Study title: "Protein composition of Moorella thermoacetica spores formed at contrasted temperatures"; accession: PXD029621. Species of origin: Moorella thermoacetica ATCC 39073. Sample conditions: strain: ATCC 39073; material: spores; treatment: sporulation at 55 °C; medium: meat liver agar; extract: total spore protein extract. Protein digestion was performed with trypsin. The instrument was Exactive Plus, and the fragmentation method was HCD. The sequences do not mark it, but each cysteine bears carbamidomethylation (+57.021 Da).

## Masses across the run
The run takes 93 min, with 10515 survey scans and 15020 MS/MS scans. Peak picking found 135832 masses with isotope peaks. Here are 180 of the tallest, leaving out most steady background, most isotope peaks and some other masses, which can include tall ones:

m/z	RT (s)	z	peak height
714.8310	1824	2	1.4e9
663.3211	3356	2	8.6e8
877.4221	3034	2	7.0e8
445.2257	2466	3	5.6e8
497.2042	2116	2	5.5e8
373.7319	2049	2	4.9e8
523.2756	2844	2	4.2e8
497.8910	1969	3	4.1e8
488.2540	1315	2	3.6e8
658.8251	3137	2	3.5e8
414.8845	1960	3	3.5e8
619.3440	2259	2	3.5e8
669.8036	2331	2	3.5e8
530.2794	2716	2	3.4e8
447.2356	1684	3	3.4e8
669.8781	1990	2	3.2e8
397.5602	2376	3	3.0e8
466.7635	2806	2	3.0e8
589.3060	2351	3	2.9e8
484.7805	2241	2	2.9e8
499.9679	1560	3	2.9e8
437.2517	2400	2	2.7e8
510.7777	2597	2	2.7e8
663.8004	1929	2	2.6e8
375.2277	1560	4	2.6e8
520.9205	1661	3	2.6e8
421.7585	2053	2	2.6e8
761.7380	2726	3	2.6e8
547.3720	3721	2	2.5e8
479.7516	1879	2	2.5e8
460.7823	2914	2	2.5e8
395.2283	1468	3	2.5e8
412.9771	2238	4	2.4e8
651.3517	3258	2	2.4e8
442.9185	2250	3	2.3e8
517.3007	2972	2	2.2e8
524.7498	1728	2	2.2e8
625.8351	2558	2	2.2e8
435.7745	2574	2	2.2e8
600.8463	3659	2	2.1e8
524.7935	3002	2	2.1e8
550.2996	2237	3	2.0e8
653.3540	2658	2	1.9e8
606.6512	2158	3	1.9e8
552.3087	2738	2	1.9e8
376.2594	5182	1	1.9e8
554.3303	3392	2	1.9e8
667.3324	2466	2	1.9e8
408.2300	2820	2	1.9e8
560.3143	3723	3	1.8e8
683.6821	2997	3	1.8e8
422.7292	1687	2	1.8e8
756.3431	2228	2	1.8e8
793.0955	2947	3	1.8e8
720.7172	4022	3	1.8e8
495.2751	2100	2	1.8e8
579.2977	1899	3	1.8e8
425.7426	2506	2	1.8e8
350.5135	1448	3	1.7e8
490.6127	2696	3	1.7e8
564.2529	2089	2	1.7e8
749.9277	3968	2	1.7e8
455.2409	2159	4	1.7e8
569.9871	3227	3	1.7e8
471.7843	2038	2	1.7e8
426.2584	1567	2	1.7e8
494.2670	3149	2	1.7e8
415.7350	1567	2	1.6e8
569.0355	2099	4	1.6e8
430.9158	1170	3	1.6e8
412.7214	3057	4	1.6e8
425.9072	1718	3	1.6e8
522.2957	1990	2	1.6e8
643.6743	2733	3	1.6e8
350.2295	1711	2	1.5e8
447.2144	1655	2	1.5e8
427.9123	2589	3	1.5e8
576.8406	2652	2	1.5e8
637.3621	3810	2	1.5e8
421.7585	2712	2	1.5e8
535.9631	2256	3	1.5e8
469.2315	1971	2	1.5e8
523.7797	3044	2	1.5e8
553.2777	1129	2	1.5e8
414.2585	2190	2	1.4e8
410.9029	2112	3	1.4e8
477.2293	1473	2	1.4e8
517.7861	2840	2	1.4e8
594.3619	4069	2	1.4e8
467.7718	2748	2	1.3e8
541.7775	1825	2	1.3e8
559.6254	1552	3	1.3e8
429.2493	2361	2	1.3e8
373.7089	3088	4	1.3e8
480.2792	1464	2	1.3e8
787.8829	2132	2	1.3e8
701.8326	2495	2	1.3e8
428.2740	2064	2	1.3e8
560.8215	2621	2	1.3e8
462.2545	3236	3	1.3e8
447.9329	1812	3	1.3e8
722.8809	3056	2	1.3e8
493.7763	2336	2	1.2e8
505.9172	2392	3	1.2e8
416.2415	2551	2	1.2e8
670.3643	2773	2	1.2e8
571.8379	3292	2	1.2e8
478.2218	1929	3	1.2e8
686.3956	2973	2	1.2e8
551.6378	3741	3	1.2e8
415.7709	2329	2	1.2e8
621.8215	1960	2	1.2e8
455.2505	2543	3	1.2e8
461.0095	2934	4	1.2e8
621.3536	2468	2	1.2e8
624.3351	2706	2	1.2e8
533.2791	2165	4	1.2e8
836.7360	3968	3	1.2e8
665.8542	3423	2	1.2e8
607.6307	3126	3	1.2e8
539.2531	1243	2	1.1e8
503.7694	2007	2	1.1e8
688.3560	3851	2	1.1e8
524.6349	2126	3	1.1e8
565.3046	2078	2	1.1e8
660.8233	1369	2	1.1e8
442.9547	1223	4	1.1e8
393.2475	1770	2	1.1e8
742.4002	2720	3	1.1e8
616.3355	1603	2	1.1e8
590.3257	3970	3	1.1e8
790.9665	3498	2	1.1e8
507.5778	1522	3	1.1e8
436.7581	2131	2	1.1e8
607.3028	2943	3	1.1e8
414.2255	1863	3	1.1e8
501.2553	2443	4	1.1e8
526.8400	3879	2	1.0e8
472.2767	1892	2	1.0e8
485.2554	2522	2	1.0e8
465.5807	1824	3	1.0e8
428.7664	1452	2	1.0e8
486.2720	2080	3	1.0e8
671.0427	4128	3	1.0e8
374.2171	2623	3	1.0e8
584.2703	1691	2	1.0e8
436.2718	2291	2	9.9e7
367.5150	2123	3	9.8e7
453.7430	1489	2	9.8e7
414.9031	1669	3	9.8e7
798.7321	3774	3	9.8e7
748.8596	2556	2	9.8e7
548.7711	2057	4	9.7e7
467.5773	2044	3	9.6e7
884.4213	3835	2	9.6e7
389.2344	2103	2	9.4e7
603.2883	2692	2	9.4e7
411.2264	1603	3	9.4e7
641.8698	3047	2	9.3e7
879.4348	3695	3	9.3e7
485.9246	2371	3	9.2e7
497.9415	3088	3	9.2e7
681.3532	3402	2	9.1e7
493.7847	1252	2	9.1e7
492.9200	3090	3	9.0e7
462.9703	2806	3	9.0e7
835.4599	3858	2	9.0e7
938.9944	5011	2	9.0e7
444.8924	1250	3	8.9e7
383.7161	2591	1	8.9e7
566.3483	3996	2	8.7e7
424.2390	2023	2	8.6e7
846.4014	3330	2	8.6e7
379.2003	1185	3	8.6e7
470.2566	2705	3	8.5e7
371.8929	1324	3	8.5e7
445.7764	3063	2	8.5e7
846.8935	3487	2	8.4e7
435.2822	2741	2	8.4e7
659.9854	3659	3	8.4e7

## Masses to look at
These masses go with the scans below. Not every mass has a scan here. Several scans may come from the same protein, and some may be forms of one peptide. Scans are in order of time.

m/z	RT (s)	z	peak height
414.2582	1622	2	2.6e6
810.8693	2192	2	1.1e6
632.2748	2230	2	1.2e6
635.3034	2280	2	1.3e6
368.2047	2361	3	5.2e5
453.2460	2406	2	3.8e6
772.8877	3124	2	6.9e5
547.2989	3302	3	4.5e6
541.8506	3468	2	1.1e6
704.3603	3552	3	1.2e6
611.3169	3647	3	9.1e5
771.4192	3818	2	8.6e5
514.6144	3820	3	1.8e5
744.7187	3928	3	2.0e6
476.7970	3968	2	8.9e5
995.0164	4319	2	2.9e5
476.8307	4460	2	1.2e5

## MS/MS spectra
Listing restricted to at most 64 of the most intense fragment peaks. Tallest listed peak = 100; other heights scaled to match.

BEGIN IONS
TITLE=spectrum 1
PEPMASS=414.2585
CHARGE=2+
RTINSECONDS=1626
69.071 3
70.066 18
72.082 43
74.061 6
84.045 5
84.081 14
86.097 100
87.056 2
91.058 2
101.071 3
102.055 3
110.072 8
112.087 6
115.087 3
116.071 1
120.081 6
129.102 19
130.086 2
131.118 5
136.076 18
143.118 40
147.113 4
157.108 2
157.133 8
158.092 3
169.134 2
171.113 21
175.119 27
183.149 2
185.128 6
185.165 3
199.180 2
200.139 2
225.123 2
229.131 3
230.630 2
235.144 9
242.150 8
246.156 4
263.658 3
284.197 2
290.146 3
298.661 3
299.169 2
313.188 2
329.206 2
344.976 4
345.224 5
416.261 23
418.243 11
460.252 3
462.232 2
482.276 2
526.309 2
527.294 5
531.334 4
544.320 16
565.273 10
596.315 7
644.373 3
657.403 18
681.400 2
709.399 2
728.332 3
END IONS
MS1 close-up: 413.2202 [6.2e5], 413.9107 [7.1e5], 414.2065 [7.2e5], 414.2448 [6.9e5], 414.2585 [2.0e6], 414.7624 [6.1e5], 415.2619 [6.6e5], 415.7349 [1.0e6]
Ion assignments: 175.12 [y1 +R] | 246.16 [y2 +A] | 345.22 [y3 +V] | 416.26 [y4 +A] | 544.32 [y5 +Q] | 657.40 [y6 +L] | 329.21 [y6 2+] | 171.11 [b2 +AV] | 284.20 [b3 +L] | 157.11 [y1-H2O] | 158.09 [y1-NH3] | 229.13 [y2-NH3] | 527.29 [y5-NH3] | 143.12 [a2] | 242.15 [int LQ] | 299.17 [int QAV] | 313.19 [int LQA] | 72.08 [immonium V] | 84.05 [immonium Q-NH3] | 86.10 [immonium L/I] | 101.07 [immonium Q] | 112.09 [immonium R-NH3]
First choice: AVLQAVAR (0.99)

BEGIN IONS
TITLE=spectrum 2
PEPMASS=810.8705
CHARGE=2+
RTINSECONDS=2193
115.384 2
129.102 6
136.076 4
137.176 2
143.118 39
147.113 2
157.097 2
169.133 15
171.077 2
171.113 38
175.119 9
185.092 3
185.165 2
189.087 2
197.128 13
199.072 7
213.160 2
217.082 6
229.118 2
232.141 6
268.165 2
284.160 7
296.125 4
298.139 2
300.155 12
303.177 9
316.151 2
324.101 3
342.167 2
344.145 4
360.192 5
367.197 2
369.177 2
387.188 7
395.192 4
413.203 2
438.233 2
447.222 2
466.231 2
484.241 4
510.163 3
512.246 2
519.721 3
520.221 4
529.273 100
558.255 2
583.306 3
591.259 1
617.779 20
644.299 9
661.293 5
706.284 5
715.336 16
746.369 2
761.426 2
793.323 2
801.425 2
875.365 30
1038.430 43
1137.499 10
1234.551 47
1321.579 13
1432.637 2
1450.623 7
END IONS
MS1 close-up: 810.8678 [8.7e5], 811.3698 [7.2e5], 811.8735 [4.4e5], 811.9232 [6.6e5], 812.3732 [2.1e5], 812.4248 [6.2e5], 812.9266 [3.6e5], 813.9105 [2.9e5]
Ion assignments: 175.12 [y1 +R] | 232.14 [y2 +G] | 303.18 [y3 +A] | 529.27 [y5 +PE] | 644.30 [y6 +D] | 715.34 [y7 +A] | 875.37 [y8 +C] | 1038.43 [y9 +Y] | 519.72 [y9 2+] | 1137.50 [y10 +V] | 1234.55 [y11 +P] | 617.78 [y11 2+] | 1321.58 [y12 +S] | 661.29 [y12 2+] | 1450.62 [y13 +E] | 171.11 [b2 +AV] | 300.16 [b3 +E] | 387.19 [b4 +S] | 484.24 [b5 +P] | 583.31 [b6 +V] | 746.37 [b7 +Y] | 512.25 [y5-NH3] | 369.18 [b4-H2O] | 466.23 [b5-H2O] | 143.12 [a2] | 157.10 [int SP-CO] | 169.13 [int PV-CO] | 185.09 [int SP] | 189.09 [int ES-CO] | 197.13 [int PV] | 199.07 [int ES-H2O] | 217.08 [int ES] | 229.12 [int VE] | 284.16 [int SPV] | 298.14 [int PEA] | 316.15 [int VES] | 324.10 [int YC] | 360.19 [int PVY] | 413.20 [int VESP] | 447.22 [int SPVY] | 510.16 [int YCAD] | 520.22 [int PVYC] | 591.26 [int PVYCA] | 706.28 [int PVYCAD] | 136.08 [immonium Y]
First choice: AVESPVYCADPEAGR (0.99)

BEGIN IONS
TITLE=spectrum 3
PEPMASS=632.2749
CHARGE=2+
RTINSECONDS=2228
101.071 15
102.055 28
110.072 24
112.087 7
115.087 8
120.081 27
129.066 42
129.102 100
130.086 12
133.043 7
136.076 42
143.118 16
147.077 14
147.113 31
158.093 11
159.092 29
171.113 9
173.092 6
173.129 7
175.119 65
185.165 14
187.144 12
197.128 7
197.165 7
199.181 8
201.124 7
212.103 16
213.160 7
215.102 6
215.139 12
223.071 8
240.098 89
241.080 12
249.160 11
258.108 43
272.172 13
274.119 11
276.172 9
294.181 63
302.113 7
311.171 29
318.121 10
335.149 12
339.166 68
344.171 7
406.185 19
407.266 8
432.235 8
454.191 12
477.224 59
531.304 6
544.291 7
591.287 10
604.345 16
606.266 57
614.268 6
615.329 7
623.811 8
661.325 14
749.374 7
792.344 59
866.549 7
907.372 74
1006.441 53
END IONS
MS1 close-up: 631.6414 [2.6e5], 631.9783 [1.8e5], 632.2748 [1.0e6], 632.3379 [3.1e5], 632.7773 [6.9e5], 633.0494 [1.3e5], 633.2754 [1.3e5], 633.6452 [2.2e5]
Ion assignments: 175.12 [y1 +R] | 335.15 [y2 +C] | 406.19 [y3 +A] | 477.22 [y4 +A] | 606.27 [y5 +E] | 792.34 [y6 +W] | 907.37 [y7 +D] | 454.19 [y7 2+] | 1006.44 [y8 +V] | 258.11 [b2 +EQ] | 158.09 [y1-NH3] | 318.12 [y2-NH3] | 240.10 [b2-H2O] | 241.08 [b2-NH3] | 339.17 [b3-H2O] | 102.06 [a1] | 215.10 [int VD] | 274.12 [int DW-CO] | 302.11 [int DW] | 101.07 [immonium Q] | 112.09 [immonium R-NH3] | 133.04 [immonium C(cam)] | 159.09 [immonium W]
First choice: EQVDWEAACR (0.99)

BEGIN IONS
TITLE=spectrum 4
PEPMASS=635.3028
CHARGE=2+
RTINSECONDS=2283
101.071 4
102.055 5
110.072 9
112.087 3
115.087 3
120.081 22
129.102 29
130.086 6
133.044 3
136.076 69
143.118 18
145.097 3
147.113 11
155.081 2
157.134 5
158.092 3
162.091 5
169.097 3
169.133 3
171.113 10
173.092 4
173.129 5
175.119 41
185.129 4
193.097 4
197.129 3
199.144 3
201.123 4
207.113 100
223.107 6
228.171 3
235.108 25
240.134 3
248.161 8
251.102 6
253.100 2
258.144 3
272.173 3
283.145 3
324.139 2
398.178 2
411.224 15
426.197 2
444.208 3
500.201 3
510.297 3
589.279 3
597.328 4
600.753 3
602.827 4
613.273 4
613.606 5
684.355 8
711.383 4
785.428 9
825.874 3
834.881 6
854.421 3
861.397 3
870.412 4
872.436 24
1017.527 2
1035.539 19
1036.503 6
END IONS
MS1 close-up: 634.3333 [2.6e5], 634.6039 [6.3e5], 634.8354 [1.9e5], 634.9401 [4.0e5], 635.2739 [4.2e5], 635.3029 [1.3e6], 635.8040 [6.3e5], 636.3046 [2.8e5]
Ion assignments: 147.11 [y1 +K] | 248.16 [y2 +T] | 411.22 [y3 +Y] | 510.30 [y4 +V] | 597.33 [y5 +S] | 684.36 [y6 +S] | 872.44 [y8 +ST] | 235.11 [b2 +SF] | 129.10 [y1-H2O] | 130.09 [y1-NH3] | 854.42 [y8-H2O] | 207.11 [a2] | 223.11 [int YS-CO] | 251.10 [int YS] | 120.08 [immonium F] | 136.08 [immonium Y]
First choice: SFYSTSSVYTK (0.99)

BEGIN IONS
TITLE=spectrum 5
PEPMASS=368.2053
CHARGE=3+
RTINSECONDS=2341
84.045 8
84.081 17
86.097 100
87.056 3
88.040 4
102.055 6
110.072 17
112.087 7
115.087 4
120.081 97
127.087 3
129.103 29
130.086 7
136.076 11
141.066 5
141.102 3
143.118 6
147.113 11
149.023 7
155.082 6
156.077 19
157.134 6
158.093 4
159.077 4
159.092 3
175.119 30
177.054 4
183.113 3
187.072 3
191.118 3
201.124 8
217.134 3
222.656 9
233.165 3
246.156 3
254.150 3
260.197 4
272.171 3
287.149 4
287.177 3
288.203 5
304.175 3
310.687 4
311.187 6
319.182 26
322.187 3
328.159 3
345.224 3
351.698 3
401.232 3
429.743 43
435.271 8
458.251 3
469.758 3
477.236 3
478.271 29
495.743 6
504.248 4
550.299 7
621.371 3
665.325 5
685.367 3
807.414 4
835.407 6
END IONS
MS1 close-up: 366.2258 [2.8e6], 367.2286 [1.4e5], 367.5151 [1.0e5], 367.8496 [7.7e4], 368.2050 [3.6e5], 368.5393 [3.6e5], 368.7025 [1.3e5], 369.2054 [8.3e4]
Ion assignments: none
First choice: no reliable match

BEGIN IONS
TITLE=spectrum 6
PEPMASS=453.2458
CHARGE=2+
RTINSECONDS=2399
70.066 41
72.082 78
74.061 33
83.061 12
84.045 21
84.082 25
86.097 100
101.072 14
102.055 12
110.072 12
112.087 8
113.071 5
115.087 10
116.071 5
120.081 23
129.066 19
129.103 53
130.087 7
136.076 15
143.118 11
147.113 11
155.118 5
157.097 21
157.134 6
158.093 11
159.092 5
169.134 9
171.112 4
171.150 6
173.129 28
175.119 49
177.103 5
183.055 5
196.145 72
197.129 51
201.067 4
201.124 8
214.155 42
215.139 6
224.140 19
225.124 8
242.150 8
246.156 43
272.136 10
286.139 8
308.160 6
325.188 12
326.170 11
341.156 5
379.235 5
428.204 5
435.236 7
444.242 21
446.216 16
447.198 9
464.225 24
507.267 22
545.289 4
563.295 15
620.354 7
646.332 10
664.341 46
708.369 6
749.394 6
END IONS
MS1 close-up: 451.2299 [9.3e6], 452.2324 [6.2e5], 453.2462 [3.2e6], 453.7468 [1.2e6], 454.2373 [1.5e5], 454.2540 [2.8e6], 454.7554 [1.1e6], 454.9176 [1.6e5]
Ion assignments: 175.12 [y1 +R] | 507.27 [y5] | 620.35 [y6 +I] | 749.39 [y7 +E] | 157.10 [b2 +GV] | 286.14 [b3 +E] | 158.09 [y1-NH3] | 129.10 [a2] | 444.24 [parent-H2O 2+] | 242.15 [int IGA] | 72.08 [immonium V] | 84.05 [immonium E-H2O] | 86.10 [immonium L/I] | 102.06 [immonium E] | 112.09 [immonium R-NH3] | 120.08 [immonium F]
First choice: GVEIGAGFR (0.99)

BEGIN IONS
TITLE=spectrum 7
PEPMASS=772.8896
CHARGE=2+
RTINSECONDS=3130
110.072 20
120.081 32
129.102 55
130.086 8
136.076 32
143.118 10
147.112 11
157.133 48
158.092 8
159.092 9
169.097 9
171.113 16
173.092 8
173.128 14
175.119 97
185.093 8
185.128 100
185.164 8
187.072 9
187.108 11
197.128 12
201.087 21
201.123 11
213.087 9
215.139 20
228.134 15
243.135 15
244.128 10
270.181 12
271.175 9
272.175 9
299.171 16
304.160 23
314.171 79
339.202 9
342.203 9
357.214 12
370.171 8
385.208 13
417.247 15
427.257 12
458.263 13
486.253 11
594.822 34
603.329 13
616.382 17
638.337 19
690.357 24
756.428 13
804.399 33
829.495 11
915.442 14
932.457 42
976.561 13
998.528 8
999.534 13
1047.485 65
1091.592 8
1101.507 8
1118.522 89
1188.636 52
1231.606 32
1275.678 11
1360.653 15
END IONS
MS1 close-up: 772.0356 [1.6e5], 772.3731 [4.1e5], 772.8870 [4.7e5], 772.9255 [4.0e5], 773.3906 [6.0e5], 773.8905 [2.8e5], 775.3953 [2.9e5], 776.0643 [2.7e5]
Ion assignments: 175.12 [y1 +R] | 304.16 [y2 +E] | 417.25 [y3 +I] | 603.33 [y4 +W] | 690.36 [y5 +S] | 804.40 [y6 +N] | 932.46 [y7 +Q] | 1047.49 [y8 +D] | 1118.52 [y9 +A] | 1231.61 [y10 +L] | 1360.65 [y11 +E] | 185.13 [b2 +LA] | 314.17 [b3 +E] | 427.26 [b4 +L] | 158.09 [y1-NH3] | 157.13 [a2] | 173.09 [int AE-CO] | 187.07 [int AD] | 201.09 [int AE] | 215.14 [int EL-CO] | 243.14 [int EL] | 385.21 [int AELA] | 159.09 [immonium W]
First choice: LAELADQNSWIER (0.99)

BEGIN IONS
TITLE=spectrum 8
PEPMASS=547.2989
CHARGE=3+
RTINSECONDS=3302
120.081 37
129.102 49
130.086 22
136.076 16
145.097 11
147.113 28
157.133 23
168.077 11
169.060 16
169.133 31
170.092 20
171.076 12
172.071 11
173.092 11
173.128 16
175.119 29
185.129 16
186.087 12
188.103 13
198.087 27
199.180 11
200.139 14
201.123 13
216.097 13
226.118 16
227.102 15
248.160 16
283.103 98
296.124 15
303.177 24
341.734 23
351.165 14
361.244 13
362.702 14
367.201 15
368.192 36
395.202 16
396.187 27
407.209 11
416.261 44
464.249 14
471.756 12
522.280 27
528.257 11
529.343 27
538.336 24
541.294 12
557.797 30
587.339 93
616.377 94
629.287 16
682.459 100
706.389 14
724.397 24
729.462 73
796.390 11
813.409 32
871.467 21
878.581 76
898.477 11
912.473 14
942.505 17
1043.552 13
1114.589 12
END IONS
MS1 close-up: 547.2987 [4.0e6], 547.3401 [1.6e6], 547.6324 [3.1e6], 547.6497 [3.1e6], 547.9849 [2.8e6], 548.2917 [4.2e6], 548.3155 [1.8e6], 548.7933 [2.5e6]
Ion assignments: 147.11 [y1 +K] | 248.16 [y2 +T] | 361.24 [y3 +L] | 587.34 [y5 +PE] | 724.40 [y6 +H] | 362.70 [y6 2+] | 871.47 [y7 +F] | 942.51 [y8 +A] | 471.76 [y8 2+] | 1043.55 [y9 +T] | 522.28 [y9 2+] | 1114.59 [y10 +A] | 557.80 [y10 2+] | 186.09 [b2 +QG] | 129.10 [y1-H2O] | 130.09 [y1-NH3] | 706.39 [y6-H2O] | 168.08 [b2-H2O] | 169.06 [b2-NH3] | 283.10 [b3-NH3] | 395.20 [b4-H2O] | 396.19 [b4-NH3] | 898.48 [b9-H2O] | 541.29 [parent-H2O 3+] | 120.08 [immonium F]
First choice: QGNLLATAFHPELTK (0.99)
Further peaks fit a co-eluting peptide: ALKEAGNEVISIIGAR, charge 3, m/z 547.65; its peaks: 175.12 [y1] | 185.13 [b2] | 303.18 [y3] | 416.26 [y4] | 529.34 [y5] | 616.38 [y6] | 729.46 [y7] | 813.41 [b8] | 912.47 [b9]

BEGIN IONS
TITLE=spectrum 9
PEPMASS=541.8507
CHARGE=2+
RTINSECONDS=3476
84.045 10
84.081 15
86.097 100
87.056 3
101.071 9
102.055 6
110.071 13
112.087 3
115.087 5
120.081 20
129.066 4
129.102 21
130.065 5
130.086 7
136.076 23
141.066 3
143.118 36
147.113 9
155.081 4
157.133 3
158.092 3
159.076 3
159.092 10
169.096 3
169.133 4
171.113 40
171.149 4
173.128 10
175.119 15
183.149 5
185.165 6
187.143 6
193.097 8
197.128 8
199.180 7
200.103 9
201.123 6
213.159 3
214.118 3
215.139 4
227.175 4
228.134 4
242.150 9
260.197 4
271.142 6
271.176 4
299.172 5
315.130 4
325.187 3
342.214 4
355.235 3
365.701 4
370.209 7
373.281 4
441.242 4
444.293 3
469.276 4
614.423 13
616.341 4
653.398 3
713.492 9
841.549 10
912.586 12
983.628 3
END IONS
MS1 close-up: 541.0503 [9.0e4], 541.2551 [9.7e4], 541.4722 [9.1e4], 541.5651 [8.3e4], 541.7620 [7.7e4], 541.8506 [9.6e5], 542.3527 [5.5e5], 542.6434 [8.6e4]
Ion assignments: 147.11 [y1 +K] | 260.20 [y2 +L] | 373.28 [y3 +L] | 614.42 [y6 +AAV] | 713.49 [y7 +V] | 841.55 [y9 +GA] | 912.59 [y10 +A] | 983.63 [y11 +A] | 171.11 [b2 +VA] | 242.15 [b3 +A] | 299.17 [b4 +G] | 370.21 [b5 +A] | 469.28 [b6 +V] | 129.10 [y1-H2O] | 130.09 [y1-NH3] | 143.12 [a2] | 271.18 [a4] | 342.21 [a5] | 101.07 [int AG-CO] | 129.07 [int AG] | 185.17 [int VL-CO] | 199.18 [int LL-CO] | 200.10 [int AAG] | 213.16 [int VL] | 227.18 [int LL] | 228.13 [int GAV] | 271.14 [int AAGA] | 355.24 [int AAVL] | 84.08 [immonium K-NH3] | 86.10 [immonium L/I]
First choice: VAAGAVAAVLLK (0.99)

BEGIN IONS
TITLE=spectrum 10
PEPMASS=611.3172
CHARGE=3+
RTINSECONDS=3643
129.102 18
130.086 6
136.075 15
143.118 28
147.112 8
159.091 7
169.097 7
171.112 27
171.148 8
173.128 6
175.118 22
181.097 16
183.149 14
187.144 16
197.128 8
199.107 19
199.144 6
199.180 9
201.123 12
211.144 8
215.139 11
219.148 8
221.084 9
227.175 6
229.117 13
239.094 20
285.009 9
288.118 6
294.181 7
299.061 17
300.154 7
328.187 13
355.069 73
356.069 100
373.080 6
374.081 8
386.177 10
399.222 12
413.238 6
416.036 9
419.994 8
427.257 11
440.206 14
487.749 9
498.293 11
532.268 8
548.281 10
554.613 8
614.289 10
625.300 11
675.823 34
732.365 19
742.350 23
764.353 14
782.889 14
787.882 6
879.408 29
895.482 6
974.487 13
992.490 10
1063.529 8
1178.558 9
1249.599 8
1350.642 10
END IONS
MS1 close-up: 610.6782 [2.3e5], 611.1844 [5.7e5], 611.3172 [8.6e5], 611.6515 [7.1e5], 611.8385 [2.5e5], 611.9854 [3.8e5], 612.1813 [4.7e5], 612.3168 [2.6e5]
Ion assignments: 175.12 [y1 +R] | 614.29 [y4 +EFY] | 742.35 [y5 +Q] | 879.41 [y6 +H] | 440.21 [y6 2+] | 992.49 [y7 +L] | 1063.53 [y8 +A] | 532.27 [y8 2+] | 1178.56 [y9 +D] | 1249.60 [y10 +A] | 625.30 [y10 2+] | 1350.64 [y11 +T] | 675.82 [y11 2+] | 732.37 [y12 2+ +I] | 782.89 [y13 2+ +T] | 554.61 [y14 3+ +P] | 171.11 [b2 +GL] | 974.49 [y7-H2O] | 487.75 [y7-H2O 2+] | 143.12 [a2] | 288.12 [int TAD] | 300.15 [int DAL] | 413.24 [int PTIT] | 136.08 [immonium Y]
First choice: GLPTITADALHQEFYR (0.99)

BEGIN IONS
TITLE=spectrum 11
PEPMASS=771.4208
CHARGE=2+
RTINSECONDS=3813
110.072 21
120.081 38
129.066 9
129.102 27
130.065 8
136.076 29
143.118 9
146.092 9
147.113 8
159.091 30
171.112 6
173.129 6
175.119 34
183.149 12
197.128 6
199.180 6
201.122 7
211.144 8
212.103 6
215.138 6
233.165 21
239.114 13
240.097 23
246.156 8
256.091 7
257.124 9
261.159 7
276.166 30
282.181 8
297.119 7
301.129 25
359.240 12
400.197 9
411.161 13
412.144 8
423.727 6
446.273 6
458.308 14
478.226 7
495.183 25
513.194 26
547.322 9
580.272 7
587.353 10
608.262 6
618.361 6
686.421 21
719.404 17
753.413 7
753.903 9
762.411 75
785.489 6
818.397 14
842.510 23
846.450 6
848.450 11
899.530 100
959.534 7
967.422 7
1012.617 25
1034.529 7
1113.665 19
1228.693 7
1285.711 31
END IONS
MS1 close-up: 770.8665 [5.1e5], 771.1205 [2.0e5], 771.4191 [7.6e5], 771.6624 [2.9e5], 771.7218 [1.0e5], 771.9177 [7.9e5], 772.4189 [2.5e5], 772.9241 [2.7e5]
Ion assignments: 175.12 [y1 +R] | 246.16 [y2 +A] | 359.24 [y3 +L] | 458.31 [y4 +V] | 587.35 [y5 +E] | 686.42 [y6 +V] | 785.49 [y7 +V] | 842.51 [y8 +G] | 899.53 [y9 +G] | 1012.62 [y10 +L] | 1113.67 [y11 +T] | 1228.69 [y12 +D] | 1285.71 [y13 +G] | 257.12 [b2 +QQ] | 239.11 [b2-H2O] | 240.10 [b2-NH3] | 297.12 [b3-NH3] | 411.16 [b4-H2O] | 412.14 [b4-NH3] | 513.19 [b5-NH3] | 762.41 [parent-H2O 2+] | 143.12 [int LG-CO] | 171.11 [int LG] | 197.13 [int TL-H2O] | 215.14 [int TL]
First choice: QQGDTLGGVVEVLAR (0.99)

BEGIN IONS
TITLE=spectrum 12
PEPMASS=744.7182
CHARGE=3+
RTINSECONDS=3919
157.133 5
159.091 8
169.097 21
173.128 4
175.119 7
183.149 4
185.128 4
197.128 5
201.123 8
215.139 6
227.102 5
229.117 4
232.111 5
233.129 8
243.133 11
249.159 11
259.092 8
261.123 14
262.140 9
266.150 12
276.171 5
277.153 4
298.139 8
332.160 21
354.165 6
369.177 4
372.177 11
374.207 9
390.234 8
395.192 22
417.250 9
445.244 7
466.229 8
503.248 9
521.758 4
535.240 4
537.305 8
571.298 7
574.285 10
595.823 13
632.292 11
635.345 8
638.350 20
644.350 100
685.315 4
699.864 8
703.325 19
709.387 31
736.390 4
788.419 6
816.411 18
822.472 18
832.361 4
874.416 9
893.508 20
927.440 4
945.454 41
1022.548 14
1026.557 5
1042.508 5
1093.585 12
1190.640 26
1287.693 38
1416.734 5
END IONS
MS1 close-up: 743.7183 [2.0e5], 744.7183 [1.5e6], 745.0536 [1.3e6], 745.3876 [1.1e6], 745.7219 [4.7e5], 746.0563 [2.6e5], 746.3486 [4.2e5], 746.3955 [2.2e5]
Ion assignments: 262.14 [y2 +DK] | 390.23 [y3 +K] | 537.31 [y4 +F] | 638.35 [y5 +T] | 709.39 [y6 +A] | 822.47 [y7 +L] | 893.51 [y8 +A] | 1022.55 [y9 +E] | 1093.59 [y10 +A] | 1190.64 [y11 +P] | 595.82 [y11 2+] | 1287.69 [y12 +P] | 644.35 [y12 2+] | 1416.73 [y13 +E] | 169.10 [b2 +AP] | 332.16 [b3 +Y] | 445.24 [b4 +I] | 574.29 [b5 +E] | 703.33 [b6 +E] | 816.41 [b7 +I] | 945.45 [b8 +E] | 1042.51 [b9 +P] | 635.35 [y12-H2O 2+] | 699.86 [y13-H2O 2+] | 685.32 [b6-H2O] | 927.44 [b8-H2O] | 417.25 [a4] | 788.42 [a7] | 157.13 [int AL-CO] | 185.13 [int AL] | 215.14 [int IE-CO] | 227.10 [int EP] | 233.13 [int PY-CO] | 243.13 [int IE] | 249.16 [int YI-CO] | 259.09 [int EE] | 261.12 [int PY] | 266.15 [int PPA] | 276.17 [int FK] | 277.15 [int YI] | 298.14 [int PAE] | 354.17 [int IEE-H2O] | 369.18 [int PAEA] | 372.18 [int IEE] | 374.21 [int PYI] | 395.19 [int EPPA] | 466.23 [int PPAEA] | 503.25 [int PYIE] | 535.24 [int YIEE] | 632.29 [int PYIEE]
First choice: APYIEEIEPPAEALATFKDK (0.95)

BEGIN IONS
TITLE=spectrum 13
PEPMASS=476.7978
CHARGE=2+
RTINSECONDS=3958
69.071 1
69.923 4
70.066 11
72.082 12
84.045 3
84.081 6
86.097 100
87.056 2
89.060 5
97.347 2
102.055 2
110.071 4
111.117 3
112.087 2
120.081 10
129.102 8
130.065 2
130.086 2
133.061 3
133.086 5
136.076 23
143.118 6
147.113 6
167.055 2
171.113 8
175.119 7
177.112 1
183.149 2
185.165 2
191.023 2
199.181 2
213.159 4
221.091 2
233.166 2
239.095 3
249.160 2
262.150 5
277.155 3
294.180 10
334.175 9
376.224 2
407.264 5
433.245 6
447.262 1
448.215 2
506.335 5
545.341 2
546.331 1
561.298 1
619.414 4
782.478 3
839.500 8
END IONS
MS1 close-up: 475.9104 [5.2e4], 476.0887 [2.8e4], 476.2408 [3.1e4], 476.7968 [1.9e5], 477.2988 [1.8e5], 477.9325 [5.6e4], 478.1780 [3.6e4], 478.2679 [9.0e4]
Ion assignments: 147.11 [y1 +K] | 294.18 [y2 +F] | 407.26 [y3 +I] | 506.34 [y4 +V] | 619.41 [y5 +L] | 782.48 [y6 +Y] | 839.50 [y7 +G] | 171.11 [b2 +LG] | 334.18 [b3 +Y] | 447.26 [b4 +L] | 546.33 [b5 +V] | 129.10 [y1-H2O] | 130.09 [y1-NH3] | 277.16 [y2-NH3] | 143.12 [a2] | 185.17 [int LV-CO] | 213.16 [int LV] | 221.09 [int GY] | 376.22 [int YLV] | 433.25 [int GYLV] | 72.08 [immonium V] | 84.08 [immonium K-NH3] | 86.10 [immonium L/I] | 120.08 [immonium F] | 136.08 [immonium Y]
First choice: LGYLVIFK (0.99)

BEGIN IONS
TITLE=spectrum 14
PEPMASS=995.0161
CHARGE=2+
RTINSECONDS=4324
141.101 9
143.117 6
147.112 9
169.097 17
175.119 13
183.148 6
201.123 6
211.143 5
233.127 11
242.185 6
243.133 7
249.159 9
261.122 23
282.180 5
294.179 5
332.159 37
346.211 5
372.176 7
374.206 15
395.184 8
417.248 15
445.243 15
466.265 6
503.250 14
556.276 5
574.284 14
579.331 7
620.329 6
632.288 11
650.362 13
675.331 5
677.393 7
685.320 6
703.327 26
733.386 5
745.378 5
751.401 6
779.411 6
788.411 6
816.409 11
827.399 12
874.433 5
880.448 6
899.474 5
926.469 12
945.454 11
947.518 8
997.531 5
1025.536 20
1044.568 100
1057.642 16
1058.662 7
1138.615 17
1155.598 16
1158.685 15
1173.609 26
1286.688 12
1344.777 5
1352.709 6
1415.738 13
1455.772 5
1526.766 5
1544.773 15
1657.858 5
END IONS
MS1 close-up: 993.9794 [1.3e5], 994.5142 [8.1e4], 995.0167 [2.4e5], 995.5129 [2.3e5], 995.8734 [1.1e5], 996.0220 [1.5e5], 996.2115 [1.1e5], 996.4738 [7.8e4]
Compared with scan 12, the neutral mass is about 243.12 Da lighter. Recurring here: that scan's b2, b3, b4, b5, b6, b7 and b8. Moved by the same mass: that scan's y6 to 466.27 (y4 here), y11 to 947.52 (y9 here), y12 to 1044.57 (y10 here), y13 to 1173.61 (y11 here).
Ion assignments: 147.11 [y1 +K] | 294.18 [y2 +F] | 466.27 [y4 +AT] | 947.52 [y9] | 1044.57 [y10 +P] | 1173.61 [y11 +E] | 1286.69 [y12 +I] | 1415.74 [y13 +E] | 1544.77 [y14 +E] | 1657.86 [y15 +I] | 169.10 [b2 +AP] | 332.16 [b3 +Y] | 445.24 [b4 +I] | 574.28 [b5 +E] | 703.33 [b6 +E] | 816.41 [b7 +I] | 945.45 [b8 +E] | 1155.60 [y11-H2O] | 1526.77 [y14-H2O] | 556.28 [b5-H2O] | 685.32 [b6-H2O] | 141.10 [a2] | 417.25 [a4] | 675.33 [a6] | 788.41 [a7] | 233.13 [int PY-CO] | 243.13 [int IE] | 261.12 [int PY] | 372.18 [int IEE] | 374.21 [int PYI] | 503.25 [int PYIE] | 632.29 [int PYIEE] | 745.38 [int PYIEEI]
First choice: APYIEEIEPPAEALATFK (0.99)

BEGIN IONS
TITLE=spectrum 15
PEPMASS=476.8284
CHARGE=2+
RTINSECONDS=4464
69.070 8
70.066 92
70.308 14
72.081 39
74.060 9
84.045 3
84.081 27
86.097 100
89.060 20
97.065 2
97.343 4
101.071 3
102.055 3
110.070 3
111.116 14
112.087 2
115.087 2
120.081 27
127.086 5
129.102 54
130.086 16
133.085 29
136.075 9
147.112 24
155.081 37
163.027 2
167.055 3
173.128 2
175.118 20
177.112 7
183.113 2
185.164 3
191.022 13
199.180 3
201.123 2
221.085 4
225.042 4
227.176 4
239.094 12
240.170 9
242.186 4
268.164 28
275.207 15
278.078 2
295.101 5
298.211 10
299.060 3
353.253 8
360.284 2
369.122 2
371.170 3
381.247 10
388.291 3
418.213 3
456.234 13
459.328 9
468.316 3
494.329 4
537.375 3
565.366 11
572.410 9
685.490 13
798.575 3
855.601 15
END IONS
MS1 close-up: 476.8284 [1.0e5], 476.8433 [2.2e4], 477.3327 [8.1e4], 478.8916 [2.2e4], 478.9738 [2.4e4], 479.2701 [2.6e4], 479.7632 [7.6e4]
Ion assignments: none
First choice: not identified

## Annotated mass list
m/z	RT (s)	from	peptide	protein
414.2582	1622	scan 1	AVLQAVAR	bis(5'-nucleosyl)-tetraphosphatase (symmetrical) (Q2RKZ3)
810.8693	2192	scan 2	AVESPVYCADPEAGR	aroC
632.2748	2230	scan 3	EQVDWEAACR	aroC
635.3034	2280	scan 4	SFYSTSSVYTK	Glycosyltransferase subfamily 4-like N-terminal domain-containing protein (Q2RKP9)
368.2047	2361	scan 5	no label	-
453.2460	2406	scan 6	GVEIGAGFR	aroC
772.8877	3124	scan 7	LAELADQNSWIER	Glycosyltransferase subfamily 4-like N-terminal domain-containing protein (Q2RKP9)
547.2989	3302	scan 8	QGNLLATAFHPELTK	pdxT
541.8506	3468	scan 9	VAAGAVAAVLLK	aroC
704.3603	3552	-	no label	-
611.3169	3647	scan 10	GLPTITADALHQEFYR	Glycosyltransferase subfamily 4-like N-terminal domain-containing protein (Q2RKP9)
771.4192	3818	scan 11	QQGDTLGGVVEVLAR	aroC
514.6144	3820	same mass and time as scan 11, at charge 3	QQGDTLGGVVEVLAR	aroC
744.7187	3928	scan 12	APYIEEIEPPAEALATFKDK	pdxT
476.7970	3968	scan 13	LGYLVIFK	Glycosyltransferase subfamily 4-like N-terminal domain-containing protein (Q2RKP9)
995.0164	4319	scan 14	APYIEEIEPPAEALATFK	pdxT
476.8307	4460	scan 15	no label	-

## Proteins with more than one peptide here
- Scans 2, 3, 6, 9 and 11: 5 peptides of Chorismate synthase (aroC, Q2RI73). These scans cover residues 138-149, 169-193, 204-218 and 250-258 of its 383 residues.
- Scans 4, 7, 10 and 13: 4 peptides of Glycosyltransferase subfamily 4-like N-terminal domain-containing protein (Moth_0664, Q2RKP9). These scans cover residues 308-323, 611-618, 653-663 and 909-921 of its 942 residues.
- Scans 8, 12 and 14: 3 peptides of Pyridoxal 5'-phosphate synthase subunit PdxT (pdxT, Q2RMI9). These scans cover residues 136-155 and 161-175 of its 188 residues.